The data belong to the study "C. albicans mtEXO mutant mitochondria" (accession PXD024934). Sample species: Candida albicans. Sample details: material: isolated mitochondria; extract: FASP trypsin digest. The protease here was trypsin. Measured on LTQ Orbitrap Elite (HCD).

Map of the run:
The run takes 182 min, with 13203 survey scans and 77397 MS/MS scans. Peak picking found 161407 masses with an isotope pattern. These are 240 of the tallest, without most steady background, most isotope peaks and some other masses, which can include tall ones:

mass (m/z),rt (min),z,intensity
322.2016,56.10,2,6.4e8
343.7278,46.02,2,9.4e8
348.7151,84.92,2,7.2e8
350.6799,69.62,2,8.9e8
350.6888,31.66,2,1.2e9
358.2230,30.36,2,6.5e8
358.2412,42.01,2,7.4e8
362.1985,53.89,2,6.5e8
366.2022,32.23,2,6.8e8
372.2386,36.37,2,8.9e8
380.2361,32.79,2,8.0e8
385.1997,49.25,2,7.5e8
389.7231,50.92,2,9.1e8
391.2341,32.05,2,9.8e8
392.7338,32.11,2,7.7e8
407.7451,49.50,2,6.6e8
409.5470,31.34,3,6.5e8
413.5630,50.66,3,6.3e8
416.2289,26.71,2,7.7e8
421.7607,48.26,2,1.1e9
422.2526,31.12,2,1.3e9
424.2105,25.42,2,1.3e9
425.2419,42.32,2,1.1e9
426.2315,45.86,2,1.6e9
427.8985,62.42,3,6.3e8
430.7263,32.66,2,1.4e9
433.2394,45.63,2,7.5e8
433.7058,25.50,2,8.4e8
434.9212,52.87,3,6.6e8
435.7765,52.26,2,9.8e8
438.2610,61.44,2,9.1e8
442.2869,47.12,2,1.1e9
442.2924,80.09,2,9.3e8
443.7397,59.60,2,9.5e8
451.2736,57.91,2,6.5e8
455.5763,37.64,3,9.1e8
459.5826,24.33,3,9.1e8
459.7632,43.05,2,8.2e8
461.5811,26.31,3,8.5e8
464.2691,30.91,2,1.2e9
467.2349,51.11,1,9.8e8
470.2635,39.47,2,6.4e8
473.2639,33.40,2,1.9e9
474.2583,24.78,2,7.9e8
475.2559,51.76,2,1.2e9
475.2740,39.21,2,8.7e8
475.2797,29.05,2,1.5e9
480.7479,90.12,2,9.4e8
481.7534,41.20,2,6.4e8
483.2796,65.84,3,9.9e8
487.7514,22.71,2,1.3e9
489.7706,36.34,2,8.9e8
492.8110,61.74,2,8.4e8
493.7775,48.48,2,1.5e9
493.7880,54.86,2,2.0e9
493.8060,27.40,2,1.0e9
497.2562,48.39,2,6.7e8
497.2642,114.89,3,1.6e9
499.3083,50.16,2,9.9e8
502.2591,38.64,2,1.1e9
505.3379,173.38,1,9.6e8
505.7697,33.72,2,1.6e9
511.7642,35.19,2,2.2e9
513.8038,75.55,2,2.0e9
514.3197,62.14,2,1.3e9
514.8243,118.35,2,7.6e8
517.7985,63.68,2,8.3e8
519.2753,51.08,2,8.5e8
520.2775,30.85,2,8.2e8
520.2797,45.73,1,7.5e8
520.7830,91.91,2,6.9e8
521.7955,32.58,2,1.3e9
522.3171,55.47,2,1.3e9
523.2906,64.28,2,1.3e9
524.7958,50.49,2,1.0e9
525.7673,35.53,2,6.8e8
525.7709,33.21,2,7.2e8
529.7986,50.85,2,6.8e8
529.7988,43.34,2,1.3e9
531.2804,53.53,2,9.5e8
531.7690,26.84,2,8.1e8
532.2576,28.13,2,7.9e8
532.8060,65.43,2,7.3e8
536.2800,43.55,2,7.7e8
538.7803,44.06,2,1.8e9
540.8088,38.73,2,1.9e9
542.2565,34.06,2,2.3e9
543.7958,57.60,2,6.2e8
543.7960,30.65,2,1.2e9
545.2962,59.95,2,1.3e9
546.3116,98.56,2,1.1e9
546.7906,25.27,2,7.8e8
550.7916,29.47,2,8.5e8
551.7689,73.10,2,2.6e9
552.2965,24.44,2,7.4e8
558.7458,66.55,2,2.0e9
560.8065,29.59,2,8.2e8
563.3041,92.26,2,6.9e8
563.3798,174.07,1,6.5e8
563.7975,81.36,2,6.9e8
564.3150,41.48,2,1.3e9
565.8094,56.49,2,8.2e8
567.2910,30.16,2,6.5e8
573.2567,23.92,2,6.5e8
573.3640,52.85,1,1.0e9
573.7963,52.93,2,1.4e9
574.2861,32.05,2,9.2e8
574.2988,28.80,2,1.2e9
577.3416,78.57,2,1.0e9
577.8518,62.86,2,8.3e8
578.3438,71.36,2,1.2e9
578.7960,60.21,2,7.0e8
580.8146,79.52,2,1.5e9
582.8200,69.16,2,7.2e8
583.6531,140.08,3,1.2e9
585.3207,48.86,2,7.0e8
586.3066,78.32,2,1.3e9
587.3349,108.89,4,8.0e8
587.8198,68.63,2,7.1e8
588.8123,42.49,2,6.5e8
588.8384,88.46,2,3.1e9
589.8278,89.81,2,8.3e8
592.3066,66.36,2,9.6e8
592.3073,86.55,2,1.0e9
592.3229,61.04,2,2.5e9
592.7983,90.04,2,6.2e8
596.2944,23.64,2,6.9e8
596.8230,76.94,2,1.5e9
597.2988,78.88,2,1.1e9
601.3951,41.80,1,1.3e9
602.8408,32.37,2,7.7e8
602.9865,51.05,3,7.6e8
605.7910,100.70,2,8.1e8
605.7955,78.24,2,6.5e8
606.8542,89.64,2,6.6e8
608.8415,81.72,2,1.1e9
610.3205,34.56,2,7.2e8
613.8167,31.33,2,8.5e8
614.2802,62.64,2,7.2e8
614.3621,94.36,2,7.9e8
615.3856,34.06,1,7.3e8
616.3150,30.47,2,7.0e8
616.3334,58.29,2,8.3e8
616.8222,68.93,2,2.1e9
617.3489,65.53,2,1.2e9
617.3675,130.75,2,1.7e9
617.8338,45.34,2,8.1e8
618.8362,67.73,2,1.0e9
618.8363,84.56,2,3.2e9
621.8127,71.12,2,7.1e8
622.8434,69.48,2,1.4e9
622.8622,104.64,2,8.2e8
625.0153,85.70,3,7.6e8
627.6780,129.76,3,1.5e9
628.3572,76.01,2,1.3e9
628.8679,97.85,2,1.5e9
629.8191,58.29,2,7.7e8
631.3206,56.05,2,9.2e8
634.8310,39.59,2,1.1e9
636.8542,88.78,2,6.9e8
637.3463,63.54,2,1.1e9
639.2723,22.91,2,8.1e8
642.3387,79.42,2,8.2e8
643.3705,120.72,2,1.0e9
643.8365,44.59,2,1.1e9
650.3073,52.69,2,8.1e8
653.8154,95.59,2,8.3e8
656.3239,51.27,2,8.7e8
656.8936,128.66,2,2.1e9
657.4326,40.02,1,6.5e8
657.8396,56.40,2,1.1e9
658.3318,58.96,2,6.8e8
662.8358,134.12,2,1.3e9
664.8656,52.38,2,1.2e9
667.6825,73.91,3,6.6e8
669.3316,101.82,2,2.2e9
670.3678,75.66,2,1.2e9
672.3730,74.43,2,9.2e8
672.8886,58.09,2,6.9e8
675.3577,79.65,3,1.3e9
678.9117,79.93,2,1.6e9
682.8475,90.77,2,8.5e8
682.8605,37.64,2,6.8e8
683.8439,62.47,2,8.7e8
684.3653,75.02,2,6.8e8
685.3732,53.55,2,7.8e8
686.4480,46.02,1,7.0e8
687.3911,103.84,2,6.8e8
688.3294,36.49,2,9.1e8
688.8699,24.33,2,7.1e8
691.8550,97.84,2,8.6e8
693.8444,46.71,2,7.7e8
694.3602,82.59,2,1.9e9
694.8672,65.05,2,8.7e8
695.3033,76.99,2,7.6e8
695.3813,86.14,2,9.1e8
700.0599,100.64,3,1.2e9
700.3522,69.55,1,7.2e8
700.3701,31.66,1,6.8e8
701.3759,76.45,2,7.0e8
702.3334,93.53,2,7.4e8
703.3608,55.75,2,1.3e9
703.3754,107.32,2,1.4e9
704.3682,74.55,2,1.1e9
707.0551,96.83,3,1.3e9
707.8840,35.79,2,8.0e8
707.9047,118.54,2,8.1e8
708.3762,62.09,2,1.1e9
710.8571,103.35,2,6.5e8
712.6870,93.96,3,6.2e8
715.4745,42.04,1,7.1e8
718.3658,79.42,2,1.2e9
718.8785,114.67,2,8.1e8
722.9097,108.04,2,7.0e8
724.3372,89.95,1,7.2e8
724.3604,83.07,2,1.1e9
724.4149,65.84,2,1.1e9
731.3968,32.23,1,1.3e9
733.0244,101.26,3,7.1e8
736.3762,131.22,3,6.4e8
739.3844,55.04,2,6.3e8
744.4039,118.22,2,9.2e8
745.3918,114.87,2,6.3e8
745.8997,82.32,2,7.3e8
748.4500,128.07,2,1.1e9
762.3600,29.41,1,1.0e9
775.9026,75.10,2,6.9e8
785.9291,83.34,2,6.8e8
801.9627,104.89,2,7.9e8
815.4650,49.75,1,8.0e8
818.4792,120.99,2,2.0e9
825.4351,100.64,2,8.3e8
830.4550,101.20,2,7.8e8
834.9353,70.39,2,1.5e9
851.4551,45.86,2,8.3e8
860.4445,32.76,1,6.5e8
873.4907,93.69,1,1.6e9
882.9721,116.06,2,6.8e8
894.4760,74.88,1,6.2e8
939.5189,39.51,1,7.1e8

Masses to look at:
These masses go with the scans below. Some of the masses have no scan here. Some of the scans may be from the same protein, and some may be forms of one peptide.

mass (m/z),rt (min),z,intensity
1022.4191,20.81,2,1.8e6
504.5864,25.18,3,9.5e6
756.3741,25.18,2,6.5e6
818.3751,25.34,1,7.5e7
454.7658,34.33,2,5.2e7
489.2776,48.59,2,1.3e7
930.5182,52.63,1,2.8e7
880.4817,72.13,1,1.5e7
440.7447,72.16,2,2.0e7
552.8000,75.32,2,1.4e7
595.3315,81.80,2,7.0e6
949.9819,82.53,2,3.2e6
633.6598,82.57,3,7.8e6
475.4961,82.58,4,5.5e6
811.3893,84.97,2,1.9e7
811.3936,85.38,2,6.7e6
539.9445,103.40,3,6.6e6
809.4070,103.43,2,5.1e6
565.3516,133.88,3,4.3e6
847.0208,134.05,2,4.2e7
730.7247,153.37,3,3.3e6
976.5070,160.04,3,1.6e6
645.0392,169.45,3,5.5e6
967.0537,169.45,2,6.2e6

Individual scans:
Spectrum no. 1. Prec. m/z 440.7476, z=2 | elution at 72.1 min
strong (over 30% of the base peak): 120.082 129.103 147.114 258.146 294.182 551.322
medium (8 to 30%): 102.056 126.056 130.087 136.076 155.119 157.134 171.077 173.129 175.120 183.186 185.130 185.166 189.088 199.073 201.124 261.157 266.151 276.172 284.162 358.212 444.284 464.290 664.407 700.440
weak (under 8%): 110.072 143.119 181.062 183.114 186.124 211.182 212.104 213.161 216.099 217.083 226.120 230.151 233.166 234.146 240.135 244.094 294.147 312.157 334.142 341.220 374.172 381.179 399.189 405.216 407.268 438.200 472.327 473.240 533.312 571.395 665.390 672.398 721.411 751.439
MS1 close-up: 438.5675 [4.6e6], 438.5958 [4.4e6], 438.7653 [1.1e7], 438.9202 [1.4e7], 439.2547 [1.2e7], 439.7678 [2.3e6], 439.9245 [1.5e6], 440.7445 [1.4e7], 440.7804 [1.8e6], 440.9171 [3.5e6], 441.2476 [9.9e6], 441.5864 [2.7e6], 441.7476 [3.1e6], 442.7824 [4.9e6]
Fragment annotation: {"y1": 147.114, "y2": 294.182, "y3": 407.268, "y4": 464.290, "y5": 551.322, "y6": 664.407, "y7": 751.439, "b2": 217.083, "y1-H2O": 129.103, "y1-NH3": 130.087, "y2-H2O": 276.172, "y5-H2O": 533.312, "b2-H2O": 199.073, "b3-H2O": 312.157, "b4-H2O": 399.189, "a1": 102.056, "a2": 189.088, "internal-SI-CO": 173.129, "internal-SI-H2O": 183.114, "internal-SI": 201.124, "internal-ISG-H2O": 240.135, "internal-ISG": 258.146, "internal-SGIF": 405.216, "immonium F": 120.082}
Leading candidate: ESISGIFK
Probability correct: 90%
Source protein: Altered inheritance of mitochondria protein 19, mitochondrial (CAALFM_CR06820WA, A0A1D8PTC9)

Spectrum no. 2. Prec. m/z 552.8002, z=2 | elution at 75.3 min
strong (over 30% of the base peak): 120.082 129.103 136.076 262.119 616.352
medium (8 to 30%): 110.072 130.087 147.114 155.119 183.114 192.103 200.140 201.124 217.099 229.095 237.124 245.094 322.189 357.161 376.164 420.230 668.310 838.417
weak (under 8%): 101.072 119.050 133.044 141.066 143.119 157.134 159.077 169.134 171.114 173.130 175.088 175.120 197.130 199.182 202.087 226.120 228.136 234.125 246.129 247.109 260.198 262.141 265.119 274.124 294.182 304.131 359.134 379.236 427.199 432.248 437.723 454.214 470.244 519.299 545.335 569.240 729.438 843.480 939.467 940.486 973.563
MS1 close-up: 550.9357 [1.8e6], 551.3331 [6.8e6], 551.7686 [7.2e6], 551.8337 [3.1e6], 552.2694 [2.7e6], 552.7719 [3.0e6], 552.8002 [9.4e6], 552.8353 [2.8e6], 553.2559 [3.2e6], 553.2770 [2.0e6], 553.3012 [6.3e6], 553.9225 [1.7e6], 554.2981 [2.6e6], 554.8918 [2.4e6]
Fragment annotation: {"y1": 147.114, "y2": 260.198, "y3": 420.230, "y4": 519.299, "y5": 616.352, "y6": 729.438, "y7": 843.480, "b2": 262.119, "b3": 376.164, "y1-H2O": 129.103, "y1-NH3": 130.087, "b2-NH3": 245.094, "b3-NH3": 359.134, "a2": 234.125, "internal-PV-CO": 169.134, "internal-PV": 197.130, "internal-NL-CO": 200.140, "internal-NL": 228.136, "internal-NN": 229.095, "internal-C(cam)L-CO": 246.129, "internal-C(cam)L": 274.124, "internal-PVC(cam)": 357.161, "internal-LPVC(cam)": 470.244, "immonium F": 120.082, "immonium C(cam)": 133.044}
Leading candidate: FNNLPVC(cam)LK
Probability correct: 99%
Source protein: Cyclin-dependent protein kinase-activating kinase (CAK1, A0A1D8PH53)
Likely co-fragmented peptide: YTGIVDC(cam)FK, 2+, precursor 551.77. Ions: b2 265.119, y2 294.182, y3 454.214, y4 569.240, y5 668.310, y7 838.417, y8 939.467

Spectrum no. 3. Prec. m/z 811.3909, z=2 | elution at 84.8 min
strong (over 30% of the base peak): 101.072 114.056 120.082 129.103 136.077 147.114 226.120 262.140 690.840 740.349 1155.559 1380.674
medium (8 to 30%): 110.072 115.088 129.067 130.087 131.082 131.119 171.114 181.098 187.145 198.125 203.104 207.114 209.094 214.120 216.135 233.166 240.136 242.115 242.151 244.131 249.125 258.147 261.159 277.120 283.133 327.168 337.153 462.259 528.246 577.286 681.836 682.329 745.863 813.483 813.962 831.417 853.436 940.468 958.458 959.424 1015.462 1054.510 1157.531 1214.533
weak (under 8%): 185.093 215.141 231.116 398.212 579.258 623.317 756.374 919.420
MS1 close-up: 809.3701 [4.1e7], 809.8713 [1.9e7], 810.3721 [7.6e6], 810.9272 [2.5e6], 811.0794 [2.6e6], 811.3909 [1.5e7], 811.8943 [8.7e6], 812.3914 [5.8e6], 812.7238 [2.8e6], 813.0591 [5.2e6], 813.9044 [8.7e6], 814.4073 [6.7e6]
Fragment annotation: {"y1": 147.114, "y2": 262.140, "y4": 462.259, "y5": 577.286, "y6": 740.349, "y7": 853.436, "y8": 940.468, "y9": 1054.510, "y10": 1155.559, "y12": 1380.674, "y12++": 690.840, "b1": 114.056, "b2": 242.115, "y1-H2O": 129.103, "y1-NH3": 130.087, "y2-H2O": 244.131, "y12-H2O++": 681.836, "y13-H2O++": 745.863, "a2": 214.120, "internal-QP-CO": 198.125, "internal-QP": 226.120, "internal-PQT": 327.168, "internal-PQTNS": 528.246, "immonium Q": 101.072, "immonium Y": 136.077}
Leading candidate: (ac)-AQPQTNSIYDSIDK
Probability correct: 99%
Source protein: Altered inheritance of mitochondria protein 19, mitochondrial (CAALFM_CR06820WA, A0A1D8PTC9)

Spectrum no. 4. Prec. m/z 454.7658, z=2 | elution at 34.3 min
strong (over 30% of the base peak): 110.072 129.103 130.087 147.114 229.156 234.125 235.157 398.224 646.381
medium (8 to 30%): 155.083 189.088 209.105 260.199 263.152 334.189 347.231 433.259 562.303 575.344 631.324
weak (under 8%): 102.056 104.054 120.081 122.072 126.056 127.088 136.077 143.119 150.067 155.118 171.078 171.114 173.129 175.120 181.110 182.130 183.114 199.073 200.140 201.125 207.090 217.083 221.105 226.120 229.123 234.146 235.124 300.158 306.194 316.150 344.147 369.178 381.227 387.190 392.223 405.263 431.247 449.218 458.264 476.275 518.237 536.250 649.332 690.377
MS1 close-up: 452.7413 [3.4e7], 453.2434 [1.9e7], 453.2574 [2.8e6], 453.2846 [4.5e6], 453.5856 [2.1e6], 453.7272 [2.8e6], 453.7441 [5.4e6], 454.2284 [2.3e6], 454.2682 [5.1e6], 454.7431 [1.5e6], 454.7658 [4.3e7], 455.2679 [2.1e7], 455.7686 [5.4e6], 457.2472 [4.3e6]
Fragment annotation: {"y1": 147.114, "y2": 234.146, "y3": 347.231, "b4": 562.303, "y1-H2O": 129.103, "y1-NH3": 130.087, "a1": 102.056, "immonium Y": 136.077}
Leading candidate: ELYRLSK
Probability correct: 50%

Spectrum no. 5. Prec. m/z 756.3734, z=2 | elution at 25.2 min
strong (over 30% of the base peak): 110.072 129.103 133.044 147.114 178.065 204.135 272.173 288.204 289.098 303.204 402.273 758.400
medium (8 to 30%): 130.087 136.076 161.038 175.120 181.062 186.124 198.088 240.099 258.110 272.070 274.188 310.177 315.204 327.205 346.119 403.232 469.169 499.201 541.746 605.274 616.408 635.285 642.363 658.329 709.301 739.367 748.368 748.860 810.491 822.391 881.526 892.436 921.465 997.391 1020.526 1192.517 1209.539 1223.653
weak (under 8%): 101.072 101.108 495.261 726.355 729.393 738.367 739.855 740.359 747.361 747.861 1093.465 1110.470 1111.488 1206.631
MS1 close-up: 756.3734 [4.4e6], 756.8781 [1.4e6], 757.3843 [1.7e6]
Fragment annotation: {"y1": 147.114, "y2": 204.135, "y3": 303.204, "y4": 402.273, "y6": 616.408, "y8": 810.491, "y9": 881.526, "y13": 1223.653, "b2": 289.098, "b3": 346.119, "b10": 997.391, "b10++": 499.201, "b11": 1110.470, "b12": 1209.539, "b12++": 605.274, "y1-H2O": 129.103, "y1-NH3": 130.087, "y2-H2O": 186.124, "y13-NH3": 1206.631, "b2-NH3": 272.070, "b12-NH3": 1192.517, "a1": 133.044, "precursor-NH3++": 747.861, "immonium Q": 101.072, "immonium K": 101.108, "immonium H": 110.072}
Leading candidate: C(cam)QGGNNAGHTIVVGK
Probability correct: 99%
Source protein: Adenylosuccinate synthetase (ADE12, P0CH96)

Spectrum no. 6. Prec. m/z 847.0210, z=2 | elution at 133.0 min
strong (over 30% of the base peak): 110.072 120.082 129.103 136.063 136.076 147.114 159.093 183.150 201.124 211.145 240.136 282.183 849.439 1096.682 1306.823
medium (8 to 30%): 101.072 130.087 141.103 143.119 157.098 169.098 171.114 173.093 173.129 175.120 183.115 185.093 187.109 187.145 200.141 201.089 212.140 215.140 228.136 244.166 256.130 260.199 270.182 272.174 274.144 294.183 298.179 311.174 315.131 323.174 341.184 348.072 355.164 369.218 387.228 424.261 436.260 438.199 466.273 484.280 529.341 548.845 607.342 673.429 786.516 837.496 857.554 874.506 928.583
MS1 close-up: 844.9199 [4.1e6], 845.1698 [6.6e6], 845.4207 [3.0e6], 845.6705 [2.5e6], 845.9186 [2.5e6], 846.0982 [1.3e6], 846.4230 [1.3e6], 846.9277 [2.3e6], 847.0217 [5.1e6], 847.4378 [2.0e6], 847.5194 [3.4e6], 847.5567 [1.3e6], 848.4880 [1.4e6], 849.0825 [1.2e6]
Fragment annotation: {"y1": 147.114, "y2": 260.199, "y7": 673.429, "y8": 786.516, "y9": 857.554, "y10": 928.583, "y12": 1096.682, "y12++": 548.845, "y14": 1306.823, "b2": 201.124, "b4": 387.228, "b5": 484.280, "y1-H2O": 129.103, "y1-NH3": 130.087, "b2-H2O": 183.115, "b3-H2O": 282.183, "b4-H2O": 369.218, "b5-H2O": 466.273, "a2": 173.129, "internal-LGG": 228.136, "internal-PAA": 240.136, "internal-SVS-H2O": 256.130, "internal-SVS": 274.144, "internal-SPI": 298.179, "internal-PAAA": 311.174, "internal-PAAAL": 424.261}
Leading candidate: LSVSPIPAAALGGSLVLK
Probability correct: 99%
Source protein: Altered inheritance of mitochondria protein 19, mitochondrial (CAALFM_CR06820WA, A0A1D8PTC9)

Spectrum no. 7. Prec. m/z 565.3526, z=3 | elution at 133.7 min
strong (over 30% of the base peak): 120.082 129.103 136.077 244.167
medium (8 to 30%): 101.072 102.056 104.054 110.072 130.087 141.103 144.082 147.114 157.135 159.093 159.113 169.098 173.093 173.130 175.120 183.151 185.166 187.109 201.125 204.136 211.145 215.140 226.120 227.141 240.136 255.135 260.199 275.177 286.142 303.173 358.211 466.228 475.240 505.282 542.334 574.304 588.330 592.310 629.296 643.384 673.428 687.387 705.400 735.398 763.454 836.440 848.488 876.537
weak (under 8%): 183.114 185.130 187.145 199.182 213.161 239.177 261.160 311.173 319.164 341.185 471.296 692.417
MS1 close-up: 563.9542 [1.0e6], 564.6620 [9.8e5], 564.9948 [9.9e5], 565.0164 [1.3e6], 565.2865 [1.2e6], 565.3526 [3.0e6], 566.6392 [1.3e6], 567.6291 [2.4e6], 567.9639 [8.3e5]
Fragment annotation: {"y1": 147.114, "y2": 260.199, "y7": 673.428, "b2": 201.125, "y1-H2O": 129.103, "y1-NH3": 130.087, "b2-H2O": 183.114, "a2": 173.130}
Leading candidate: LSVSPIPAAALGGSLVLK picked at isotope +1
Probability correct: 60%
Source protein: Altered inheritance of mitochondria protein 19, mitochondrial (CAALFM_CR06820WA, A0A1D8PTC9), if the peptide is right

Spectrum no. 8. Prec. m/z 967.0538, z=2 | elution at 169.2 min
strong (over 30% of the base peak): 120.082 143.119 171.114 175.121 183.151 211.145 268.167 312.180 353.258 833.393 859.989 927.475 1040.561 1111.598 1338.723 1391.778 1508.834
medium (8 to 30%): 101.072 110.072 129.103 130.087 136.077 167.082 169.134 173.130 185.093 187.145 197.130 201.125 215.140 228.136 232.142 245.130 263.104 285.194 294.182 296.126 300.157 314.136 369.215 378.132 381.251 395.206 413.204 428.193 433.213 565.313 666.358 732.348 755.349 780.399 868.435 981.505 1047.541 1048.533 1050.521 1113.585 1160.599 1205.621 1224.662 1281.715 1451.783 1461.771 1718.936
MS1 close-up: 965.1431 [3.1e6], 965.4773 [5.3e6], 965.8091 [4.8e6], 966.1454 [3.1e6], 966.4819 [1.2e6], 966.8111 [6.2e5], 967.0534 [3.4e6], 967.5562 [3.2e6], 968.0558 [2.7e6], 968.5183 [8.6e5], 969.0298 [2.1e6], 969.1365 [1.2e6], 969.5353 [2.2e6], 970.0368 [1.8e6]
Fragment annotation: {"y1": 175.121, "y2": 232.142, "y3": 395.206, "y5": 565.313, "y6": 666.358, "y7": 780.399, "y8": 927.475, "y9": 1040.561, "y10": 1111.598, "y12": 1281.715, "y13": 1338.723, "y15": 1508.834, "y17++": 859.989, "b2": 215.140, "b2-H2O": 197.130, "b3-H2O": 294.182, "a2": 187.145, "internal-LG-CO": 143.119, "internal-LG": 171.114, "internal-PL-CO": 183.151, "internal-PL": 211.145, "internal-GLG": 228.136, "internal-PLG": 268.167, "internal-TPLG": 369.215, "internal-PLGL": 381.251, "immonium F": 120.082, "immonium Y": 136.077}
Leading candidate: ITPLGLGGLALFNTGLYGR
Probability correct: 99%
Source protein: Altered inheritance of mitochondria protein 19, mitochondrial (CAALFM_CR06820WA, A0A1D8PTC9)

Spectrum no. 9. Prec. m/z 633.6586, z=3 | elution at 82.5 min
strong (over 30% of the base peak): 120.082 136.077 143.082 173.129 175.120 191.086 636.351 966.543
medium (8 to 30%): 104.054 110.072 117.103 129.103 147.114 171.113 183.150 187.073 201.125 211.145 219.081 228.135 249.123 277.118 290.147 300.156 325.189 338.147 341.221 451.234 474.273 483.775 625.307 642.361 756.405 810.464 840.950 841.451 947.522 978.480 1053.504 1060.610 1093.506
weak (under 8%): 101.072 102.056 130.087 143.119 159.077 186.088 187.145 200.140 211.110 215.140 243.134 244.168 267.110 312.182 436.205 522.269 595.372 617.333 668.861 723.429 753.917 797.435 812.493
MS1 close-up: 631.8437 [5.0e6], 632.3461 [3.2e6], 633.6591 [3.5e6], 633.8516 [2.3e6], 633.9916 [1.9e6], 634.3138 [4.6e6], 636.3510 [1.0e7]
Fragment annotation: {"y1": 175.120, "y2": 312.182, "y5": 595.372, "y6": 723.429, "y7": 810.464, "y8": 947.522, "y9": 1060.610, "y11++": 668.861, "y13++": 753.917, "y14++": 797.435, "y15++": 840.950, "b2": 219.081, "a2": 191.086, "internal-GLE": 300.156, "immonium Q": 101.072, "immonium E": 102.056, "immonium M": 104.054, "immonium H": 110.072, "immonium F": 120.082, "y15++ M+1": 841.451}
Leading candidate: SMSSGLEFIHSQGIIHR
Probability correct: 99%
Source protein: Cyclin-dependent protein kinase-activating kinase (CAK1, A0A1D8PH53)

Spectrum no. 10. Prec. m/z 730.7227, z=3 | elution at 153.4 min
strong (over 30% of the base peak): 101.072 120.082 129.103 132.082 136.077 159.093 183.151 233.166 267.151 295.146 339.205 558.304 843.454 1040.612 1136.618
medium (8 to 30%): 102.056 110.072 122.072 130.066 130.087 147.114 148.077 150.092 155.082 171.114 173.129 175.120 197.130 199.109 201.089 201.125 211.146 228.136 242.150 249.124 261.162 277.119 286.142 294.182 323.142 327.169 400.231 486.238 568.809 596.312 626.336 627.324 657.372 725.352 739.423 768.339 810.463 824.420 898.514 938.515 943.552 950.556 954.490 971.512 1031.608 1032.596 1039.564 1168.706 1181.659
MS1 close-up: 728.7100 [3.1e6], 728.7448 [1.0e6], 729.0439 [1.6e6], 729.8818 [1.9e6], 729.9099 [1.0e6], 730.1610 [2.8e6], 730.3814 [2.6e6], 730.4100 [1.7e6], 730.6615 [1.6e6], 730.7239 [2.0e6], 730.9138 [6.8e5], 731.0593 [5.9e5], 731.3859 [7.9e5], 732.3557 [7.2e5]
Fragment annotation: {"y1": 175.120, "y4": 400.231, "y6": 558.304, "y7": 657.372, "y8": 843.454, "y9": 971.512, "y11": 1181.659, "b2": 261.162, "y9-NH3": 954.490, "a2": 233.166, "internal-TGPA": 327.169, "internal-PIQ": 339.205, "immonium Q": 101.072, "immonium E": 102.056, "immonium F": 120.082, "immonium Y": 136.077, "immonium W": 159.093}
Leading candidate: FIEDYLQVPIQWVGTGPAR picked at isotope +1
Probability correct: 90%
Source protein: Adenylosuccinate synthetase (ADE12, P0CH96)

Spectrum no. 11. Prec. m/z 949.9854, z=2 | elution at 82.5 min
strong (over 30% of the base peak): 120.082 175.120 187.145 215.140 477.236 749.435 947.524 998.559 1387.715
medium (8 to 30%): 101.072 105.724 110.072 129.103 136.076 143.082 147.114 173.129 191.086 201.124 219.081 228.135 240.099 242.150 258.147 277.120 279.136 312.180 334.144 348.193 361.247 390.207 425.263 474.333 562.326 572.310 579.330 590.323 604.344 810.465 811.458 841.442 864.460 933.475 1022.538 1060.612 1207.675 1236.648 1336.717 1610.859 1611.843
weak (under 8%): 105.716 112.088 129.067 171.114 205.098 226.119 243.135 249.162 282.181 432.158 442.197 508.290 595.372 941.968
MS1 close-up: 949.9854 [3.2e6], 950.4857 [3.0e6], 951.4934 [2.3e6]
The same neutral mass as scan 9, in a different charge state and at about the same time. Recurring here: that scan's b2, y1, y2, y5, y7, y8 and y9.
Fragment annotation: {"y1": 175.120, "y2": 312.180, "y3": 425.263, "y5": 595.372, "y7": 810.465, "y8": 947.524, "y9": 1060.612, "y10": 1207.675, "y10++": 604.344, "y11": 1336.717, "b2": 219.081, "b5-H2O": 432.158, "a2": 191.086, "internal-SGL": 258.147, "internal-LEF": 390.207, "immonium Q": 101.072, "immonium H": 110.072, "immonium R-NH3": 112.088, "immonium F": 120.082}
Leading candidate: SMSSGLEFIHSQGIIHR
Probability correct: 99%
Source protein: Cyclin-dependent protein kinase-activating kinase (CAK1, A0A1D8PH53)

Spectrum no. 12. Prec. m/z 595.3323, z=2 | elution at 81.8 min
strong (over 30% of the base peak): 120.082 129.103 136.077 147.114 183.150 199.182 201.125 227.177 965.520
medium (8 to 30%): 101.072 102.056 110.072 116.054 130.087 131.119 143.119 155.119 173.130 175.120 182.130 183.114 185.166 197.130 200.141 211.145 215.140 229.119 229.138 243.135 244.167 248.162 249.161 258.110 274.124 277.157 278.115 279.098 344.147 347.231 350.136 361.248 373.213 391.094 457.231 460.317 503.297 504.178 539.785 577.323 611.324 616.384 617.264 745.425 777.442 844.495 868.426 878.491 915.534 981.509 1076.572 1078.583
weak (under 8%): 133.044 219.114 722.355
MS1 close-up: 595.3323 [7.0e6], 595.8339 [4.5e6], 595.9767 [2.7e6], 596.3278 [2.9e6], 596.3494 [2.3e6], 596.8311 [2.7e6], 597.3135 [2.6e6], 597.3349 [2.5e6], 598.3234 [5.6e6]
Fragment annotation: {"y1": 147.114, "y2": 248.162, "y3": 347.231, "y4": 460.317, "y9": 1076.572, "b2": 274.124, "b4": 504.178, "b5": 617.264, "y1-H2O": 129.103, "y1-NH3": 130.087, "immonium C(cam)": 133.044}
Leading candidate: IC(cam)DDIILVTK
Probability correct: 90%
Source protein: Cyclin-dependent protein kinase-activating kinase (CAK1, A0A1D8PH53)

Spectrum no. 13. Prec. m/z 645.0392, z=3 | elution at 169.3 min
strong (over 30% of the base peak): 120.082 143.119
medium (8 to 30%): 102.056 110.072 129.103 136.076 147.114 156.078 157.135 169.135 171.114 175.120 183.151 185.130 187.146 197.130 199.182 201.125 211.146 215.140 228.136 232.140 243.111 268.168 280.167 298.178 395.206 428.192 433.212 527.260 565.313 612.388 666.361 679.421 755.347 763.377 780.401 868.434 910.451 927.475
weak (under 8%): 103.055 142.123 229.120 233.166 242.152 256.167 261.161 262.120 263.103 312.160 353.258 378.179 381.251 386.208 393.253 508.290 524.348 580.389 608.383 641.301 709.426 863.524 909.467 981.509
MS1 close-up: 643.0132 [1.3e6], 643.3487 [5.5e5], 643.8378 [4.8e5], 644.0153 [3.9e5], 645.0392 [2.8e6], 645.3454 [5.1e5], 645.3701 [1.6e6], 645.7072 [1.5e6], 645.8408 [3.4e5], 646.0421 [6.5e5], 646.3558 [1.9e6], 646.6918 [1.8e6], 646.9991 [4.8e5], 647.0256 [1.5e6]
The same neutral mass as scan 8, at another charge and at about the same time. Shared peaks include that scan's b2, y1, y2, y3, y5, y6, y7 and y8.
Fragment annotation: {"y1": 175.120, "y2": 232.140, "y3": 395.206, "y4": 508.290, "y5": 565.313, "y6": 666.361, "y7": 780.401, "y8": 927.475, "b2": 215.140, "b8": 709.426, "y3-NH3": 378.179, "y7-NH3": 763.377, "y8-H2O": 909.467, "y8-NH3": 910.451, "b2-H2O": 197.130, "a2": 187.146, "internal-LG-CO": 143.119, "internal-LA-CO": 157.135, "internal-LG": 171.114, "internal-PL-CO": 183.151, "internal-LA": 185.130, "internal-PL": 211.146, "internal-GLG": 228.136, "internal-LF-CO": 233.166, "internal-GLA": 242.152, "internal-LF": 261.161, "internal-FN": 262.120, "internal-PLG": 268.168, "internal-PLGL": 381.251, "internal-NTGL": 386.208, "immonium F": 120.082, "immonium Y": 136.076}
Leading candidate: ITPLGLGGLALFNTGLYGR
Probability correct: 99%
Source protein: Altered inheritance of mitochondria protein 19, mitochondrial (CAALFM_CR06820WA, A0A1D8PTC9)

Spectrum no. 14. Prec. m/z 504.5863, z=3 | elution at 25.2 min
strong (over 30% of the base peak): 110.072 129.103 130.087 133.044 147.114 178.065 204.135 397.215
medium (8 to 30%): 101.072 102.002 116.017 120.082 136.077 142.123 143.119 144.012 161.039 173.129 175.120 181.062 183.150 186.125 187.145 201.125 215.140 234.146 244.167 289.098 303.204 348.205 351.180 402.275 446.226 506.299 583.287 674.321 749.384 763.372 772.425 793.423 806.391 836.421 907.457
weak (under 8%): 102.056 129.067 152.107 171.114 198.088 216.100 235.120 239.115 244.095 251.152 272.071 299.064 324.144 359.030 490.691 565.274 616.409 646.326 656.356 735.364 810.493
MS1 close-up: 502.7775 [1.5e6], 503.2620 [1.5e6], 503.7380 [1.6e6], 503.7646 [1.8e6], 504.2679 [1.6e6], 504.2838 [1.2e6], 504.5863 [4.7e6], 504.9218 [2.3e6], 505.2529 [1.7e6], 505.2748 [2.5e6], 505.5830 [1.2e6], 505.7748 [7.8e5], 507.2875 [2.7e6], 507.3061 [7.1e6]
The same neutral mass as scan 5, at another charge and at about the same time. The peaks in common include that scan's b2, y1, y2, y3, y4, y6 and y8.
Fragment annotation: {"y1": 147.114, "y2": 204.135, "y3": 303.204, "y3++": 152.107, "y4": 402.275, "y6": 616.409, "y8": 810.493, "b2": 289.098, "y1-H2O": 129.103, "y1-NH3": 130.087, "y2-H2O": 186.125, "b2-NH3": 272.071, "b10-NH3++": 490.691, "b14-H2O++": 674.321, "a1": 133.044, "immonium Q": 101.072, "immonium H": 110.072}
Leading candidate: C(cam)QGGNNAGHTIVVGK
Probability correct: 99%
Source protein: Adenylosuccinate synthetase (ADE12, P0CH96)

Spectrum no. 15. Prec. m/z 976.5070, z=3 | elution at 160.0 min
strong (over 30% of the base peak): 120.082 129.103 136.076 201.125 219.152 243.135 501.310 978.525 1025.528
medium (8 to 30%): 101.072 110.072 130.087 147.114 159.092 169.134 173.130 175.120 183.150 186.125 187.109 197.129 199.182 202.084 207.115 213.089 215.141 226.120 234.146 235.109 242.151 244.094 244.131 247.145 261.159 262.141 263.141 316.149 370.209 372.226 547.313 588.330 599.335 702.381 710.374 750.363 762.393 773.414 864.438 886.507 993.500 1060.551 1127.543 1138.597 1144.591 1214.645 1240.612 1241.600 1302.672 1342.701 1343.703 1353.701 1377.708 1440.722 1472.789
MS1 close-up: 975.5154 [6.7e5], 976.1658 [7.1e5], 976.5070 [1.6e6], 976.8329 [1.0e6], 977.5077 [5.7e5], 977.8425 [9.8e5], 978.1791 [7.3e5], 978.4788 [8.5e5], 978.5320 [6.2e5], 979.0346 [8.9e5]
Fragment annotation: {"y1": 147.114, "y2": 262.141, "y5": 547.313, "y6": 710.374, "y9": 1025.528, "y10": 1138.597, "b2": 201.125, "b3": 316.149, "b9": 1127.543, "b10": 1240.612, "b11": 1353.701, "y1-H2O": 129.103, "y1-NH3": 130.087, "y2-H2O": 244.131, "b12-NH3++": 750.363, "a2": 173.130, "immonium Y": 136.076}
Leading candidate: LSDYYIDKELIYNSAISDIYTAIDK picked at isotope +1
Probability correct: 85%
Competing matches: LSDYYIDKELIYN(deam)SAISDIYTAIDK [5%]
Either deamidation, or the instrument picked a heavier isotope.
Source protein: Cyclin-dependent protein kinase-activating kinase (CAK1, A0A1D8PH53)

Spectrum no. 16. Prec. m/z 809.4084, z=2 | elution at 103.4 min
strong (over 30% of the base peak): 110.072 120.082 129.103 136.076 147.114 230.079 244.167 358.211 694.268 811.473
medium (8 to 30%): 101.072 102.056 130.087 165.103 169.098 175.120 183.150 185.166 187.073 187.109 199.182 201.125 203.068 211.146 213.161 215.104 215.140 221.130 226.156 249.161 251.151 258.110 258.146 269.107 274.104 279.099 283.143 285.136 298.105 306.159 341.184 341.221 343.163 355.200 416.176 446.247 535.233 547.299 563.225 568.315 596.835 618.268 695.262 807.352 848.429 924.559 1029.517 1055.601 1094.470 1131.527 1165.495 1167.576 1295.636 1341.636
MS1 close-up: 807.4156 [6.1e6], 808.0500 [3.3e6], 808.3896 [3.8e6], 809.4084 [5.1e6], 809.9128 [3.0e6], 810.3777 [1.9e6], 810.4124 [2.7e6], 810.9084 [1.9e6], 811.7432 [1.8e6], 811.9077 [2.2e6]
Fragment annotation: {"y1": 147.114, "y2": 244.167, "y3": 358.211, "y8": 811.473, "y9": 924.559, "y10": 1055.601, "y11++": 596.835, "b2": 279.099, "b4": 563.225, "b5": 694.268, "b6": 807.352, "y1-H2O": 129.103, "y1-NH3": 130.087, "y2-H2O": 226.156, "y3-NH3": 341.184, "a4": 535.233, "internal-LP-CO": 183.150, "internal-LV-CO": 185.166, "internal-LP": 211.146, "internal-LV": 213.161, "internal-SGL": 258.146, "internal-HM": 269.107, "internal-FH": 285.136, "internal-LPSG": 355.200, "internal-FHM": 416.176, "internal-PSGLVN": 568.315, "immonium H": 110.072, "immonium F": 120.082, "immonium Y": 136.076}
Leading candidate: YDFHMLPSGLVNPK
Probability correct: 90%
Source protein: Adenylosuccinate synthetase (ADE12, P0CH96)

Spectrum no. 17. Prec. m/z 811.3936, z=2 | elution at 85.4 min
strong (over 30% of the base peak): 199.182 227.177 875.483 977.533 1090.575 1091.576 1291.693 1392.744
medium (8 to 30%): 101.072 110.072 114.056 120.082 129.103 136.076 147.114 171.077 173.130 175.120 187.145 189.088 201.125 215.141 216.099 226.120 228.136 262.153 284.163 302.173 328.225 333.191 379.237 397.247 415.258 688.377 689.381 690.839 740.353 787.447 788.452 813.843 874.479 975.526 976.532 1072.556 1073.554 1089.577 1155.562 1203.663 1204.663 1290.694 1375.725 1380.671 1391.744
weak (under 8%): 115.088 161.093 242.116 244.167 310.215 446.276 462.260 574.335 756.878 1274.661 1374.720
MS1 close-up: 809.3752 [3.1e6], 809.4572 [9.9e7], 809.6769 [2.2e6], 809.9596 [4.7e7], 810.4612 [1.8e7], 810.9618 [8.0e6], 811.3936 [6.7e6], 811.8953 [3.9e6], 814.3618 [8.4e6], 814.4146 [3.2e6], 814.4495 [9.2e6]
The same precursor as scan 3. Shared peaks include scan 3's b1, b2, y1, y4, y6, y10, y12 and y12++.
Fragment annotation: {"y1": 147.114, "y4": 462.260, "y6": 740.353, "y10": 1155.562, "y12": 1380.671, "y12++": 690.839, "b1": 114.056, "b2": 242.116, "y1-H2O": 129.103, "immonium Q": 101.072, "immonium Y": 136.076}
Leading candidate: (ac)-AQPQTNSIYDSIDK
Probability correct: 90%
Source protein: Altered inheritance of mitochondria protein 19, mitochondrial (CAALFM_CR06820WA, A0A1D8PTC9)

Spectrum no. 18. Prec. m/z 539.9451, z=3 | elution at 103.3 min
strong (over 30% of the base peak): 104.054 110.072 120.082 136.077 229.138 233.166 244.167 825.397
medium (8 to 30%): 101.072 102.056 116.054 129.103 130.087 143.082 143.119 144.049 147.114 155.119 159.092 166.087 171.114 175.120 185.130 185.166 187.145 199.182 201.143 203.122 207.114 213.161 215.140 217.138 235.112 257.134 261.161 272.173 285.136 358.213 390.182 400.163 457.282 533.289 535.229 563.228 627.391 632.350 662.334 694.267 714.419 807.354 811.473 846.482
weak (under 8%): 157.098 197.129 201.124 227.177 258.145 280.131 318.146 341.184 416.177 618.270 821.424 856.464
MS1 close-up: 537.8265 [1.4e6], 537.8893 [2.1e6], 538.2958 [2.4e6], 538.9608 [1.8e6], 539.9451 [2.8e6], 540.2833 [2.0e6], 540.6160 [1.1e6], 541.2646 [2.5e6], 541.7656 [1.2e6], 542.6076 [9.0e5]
The same neutral mass as scan 16, at another charge and at about the same time. The peaks in common include that scan's b4, b5, b6, y1, y2, y3 and y8.
Fragment annotation: {"y1": 147.114, "y2": 244.167, "y3": 358.213, "y4": 457.282, "y6": 627.391, "y7": 714.419, "y8": 811.473, "b4": 563.228, "b5": 694.267, "b6": 807.354, "y1-H2O": 129.103, "y1-NH3": 130.087, "y3-NH3": 341.184, "internal-GL-CO": 143.119, "internal-GL": 171.114, "internal-LV-CO": 185.166, "internal-LV": 213.161, "internal-SGL": 258.145, "internal-FH": 285.136, "internal-DFH": 400.163, "internal-FHM": 416.177, "immonium M": 104.054, "immonium H": 110.072, "immonium F": 120.082, "immonium Y": 136.077}
Leading candidate: YDFHMLPSGLVNPK
Probability correct: 99%
Source protein: Adenylosuccinate synthetase (ADE12, P0CH96)

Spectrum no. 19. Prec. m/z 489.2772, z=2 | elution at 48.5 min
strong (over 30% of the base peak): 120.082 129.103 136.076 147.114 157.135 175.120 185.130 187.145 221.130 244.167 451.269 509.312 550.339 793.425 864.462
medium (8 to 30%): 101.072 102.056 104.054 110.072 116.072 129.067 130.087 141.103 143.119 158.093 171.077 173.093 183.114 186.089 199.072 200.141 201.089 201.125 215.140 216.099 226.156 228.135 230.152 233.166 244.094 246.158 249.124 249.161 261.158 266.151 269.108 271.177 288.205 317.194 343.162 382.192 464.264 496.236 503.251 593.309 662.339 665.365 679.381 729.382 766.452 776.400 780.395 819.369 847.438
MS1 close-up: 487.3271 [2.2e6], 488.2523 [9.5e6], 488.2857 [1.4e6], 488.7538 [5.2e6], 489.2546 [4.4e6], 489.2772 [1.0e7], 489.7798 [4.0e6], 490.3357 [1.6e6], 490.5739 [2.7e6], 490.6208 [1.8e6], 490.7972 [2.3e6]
Fragment annotation: {"y1": 175.120, "y2": 288.205, "y3": 451.269, "y4": 550.339, "y5": 679.381, "y6": 793.425, "y7": 864.462, "b2": 185.130, "y1-NH3": 158.093, "y6-NH3": 776.400, "y7-NH3": 847.438, "a2": 157.135, "a3": 271.177, "internal-NEV": 343.162, "immonium E": 102.056, "immonium Y": 136.076}
Leading candidate: LANEVYIR
Probability correct: 99%
Source protein: Thioredoxin domain-containing protein (CAALFM_C301140WA, A0A1D8PJ36)

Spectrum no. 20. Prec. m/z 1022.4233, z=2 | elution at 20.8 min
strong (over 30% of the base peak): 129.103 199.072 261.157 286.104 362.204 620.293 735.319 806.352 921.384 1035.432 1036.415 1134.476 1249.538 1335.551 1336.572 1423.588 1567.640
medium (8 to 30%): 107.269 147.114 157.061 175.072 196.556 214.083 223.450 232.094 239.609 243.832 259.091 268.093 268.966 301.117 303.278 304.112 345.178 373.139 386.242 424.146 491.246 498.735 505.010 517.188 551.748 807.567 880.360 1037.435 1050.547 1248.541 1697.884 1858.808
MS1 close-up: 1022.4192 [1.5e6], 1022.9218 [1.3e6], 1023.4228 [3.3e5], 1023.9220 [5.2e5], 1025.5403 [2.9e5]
Fragment annotation: {"y1": 147.114, "y2": 261.157, "y3": 362.204, "y4": 491.246, "y5": 620.293, "y6": 735.319, "y7": 806.352, "y8": 921.384, "y9": 1035.432, "y10": 1134.476, "y11": 1248.541, "y12": 1335.551, "b3": 304.112, "y1-H2O": 129.103, "y3-NH3": 345.178, "b2-H2O": 199.072, "b3-H2O": 286.104, "b4-H2O": 373.139, "b6-H2O": 517.188, "internal-SS-H2O": 157.061, "internal-SS": 175.072, "internal-SSG-H2O": 214.083, "internal-SSG": 232.094, "internal-EE": 259.091, "internal-NDA": 301.117, "y11 M+1": 1249.538}
Leading candidate: ESSSSGSSSNVNDADEETNK
Probability correct: 99%
Source protein: Thioredoxin domain-containing protein (CAALFM_C301140WA, A0A1D8PJ36)

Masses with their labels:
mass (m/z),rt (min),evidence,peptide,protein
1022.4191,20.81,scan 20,ESSSSGSSSNVNDADEETNK,Thioredoxin domain-containing protein (A0A1D8PJ36)
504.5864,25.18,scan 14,C(cam)QGGNNAGHTIVVGK,ADE12
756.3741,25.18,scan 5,C(cam)QGGNNAGHTIVVGK,ADE12
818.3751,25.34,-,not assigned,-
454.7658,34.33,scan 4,ELYRLSK (uncertain),-
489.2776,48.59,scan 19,LANEVYIR,Thioredoxin domain-containing protein (A0A1D8PJ36)
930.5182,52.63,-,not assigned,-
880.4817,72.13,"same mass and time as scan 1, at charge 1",ESISGIFK,"Altered inheritance of mitochondria protein 19, mitochondrial (A0A1D8PTC9)"
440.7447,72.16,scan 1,ESISGIFK,"Altered inheritance of mitochondria protein 19, mitochondrial (A0A1D8PTC9)"
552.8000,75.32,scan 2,FNNLPVC(cam)LK,CAK1
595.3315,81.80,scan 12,IC(cam)DDIILVTK,CAK1
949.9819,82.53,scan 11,SMSSGLEFIHSQGIIHR,CAK1
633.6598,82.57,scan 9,SMSSGLEFIHSQGIIHR,CAK1
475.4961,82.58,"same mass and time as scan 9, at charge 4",SMSSGLEFIHSQGIIHR,CAK1
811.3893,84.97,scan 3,(ac)-AQPQTNSIYDSIDK,"Altered inheritance of mitochondria protein 19, mitochondrial (A0A1D8PTC9)"
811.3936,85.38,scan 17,(ac)-AQPQTNSIYDSIDK,"Altered inheritance of mitochondria protein 19, mitochondrial (A0A1D8PTC9)"
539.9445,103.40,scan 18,YDFHMLPSGLVNPK,ADE12
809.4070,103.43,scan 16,YDFHMLPSGLVNPK,ADE12
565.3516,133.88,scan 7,LSVSPIPAAALGGSLVLK picked at isotope +1 (uncertain),"Altered inheritance of mitochondria protein 19, mitochondrial (A0A1D8PTC9), if the peptide is right"
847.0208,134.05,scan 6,LSVSPIPAAALGGSLVLK,"Altered inheritance of mitochondria protein 19, mitochondrial (A0A1D8PTC9)"
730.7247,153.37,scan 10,FIEDYLQVPIQWVGTGPAR picked at isotope +1,ADE12
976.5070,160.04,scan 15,LSDYYIDKELIYNSAISDIYTAIDK picked at isotope +1,CAK1
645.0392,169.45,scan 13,ITPLGLGGLALFNTGLYGR,"Altered inheritance of mitochondria protein 19, mitochondrial (A0A1D8PTC9)"
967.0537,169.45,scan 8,ITPLGLGGLALFNTGLYGR,"Altered inheritance of mitochondria protein 19, mitochondrial (A0A1D8PTC9)"

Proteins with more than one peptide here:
- Scans 1, 3, 6, 8, 13 and 17: 4 peptides of Altered inheritance of mitochondria protein 19, mitochondrial (CAALFM_CR06820WA, A0A1D8PTC9). These scans cover residues 26-57, 135-142 and 145-163 of its 174 residues. Scan 7 may belong here too.
- Scans 2, 9, 11, 12 and 15: 4 peptides of Cyclin-dependent protein kinase-activating kinase (CAK1, A0A1D8PH53). These scans cover residues 3-36, 74-83 and 135-151 of its 339 residues.
- Scans 5, 10, 14, 16 and 18: 3 peptides of Adenylosuccinate synthetase (ADE12, P0CH96). These scans cover residues 32-46, 49-62 and 402-420 of its 428 residues.
- Scans 19 and 20: 2 peptides of Thioredoxin domain-containing protein (CAALFM_C301140WA, A0A1D8PJ36). These scans cover residues 158-177 and 218-225 of its 238 residues.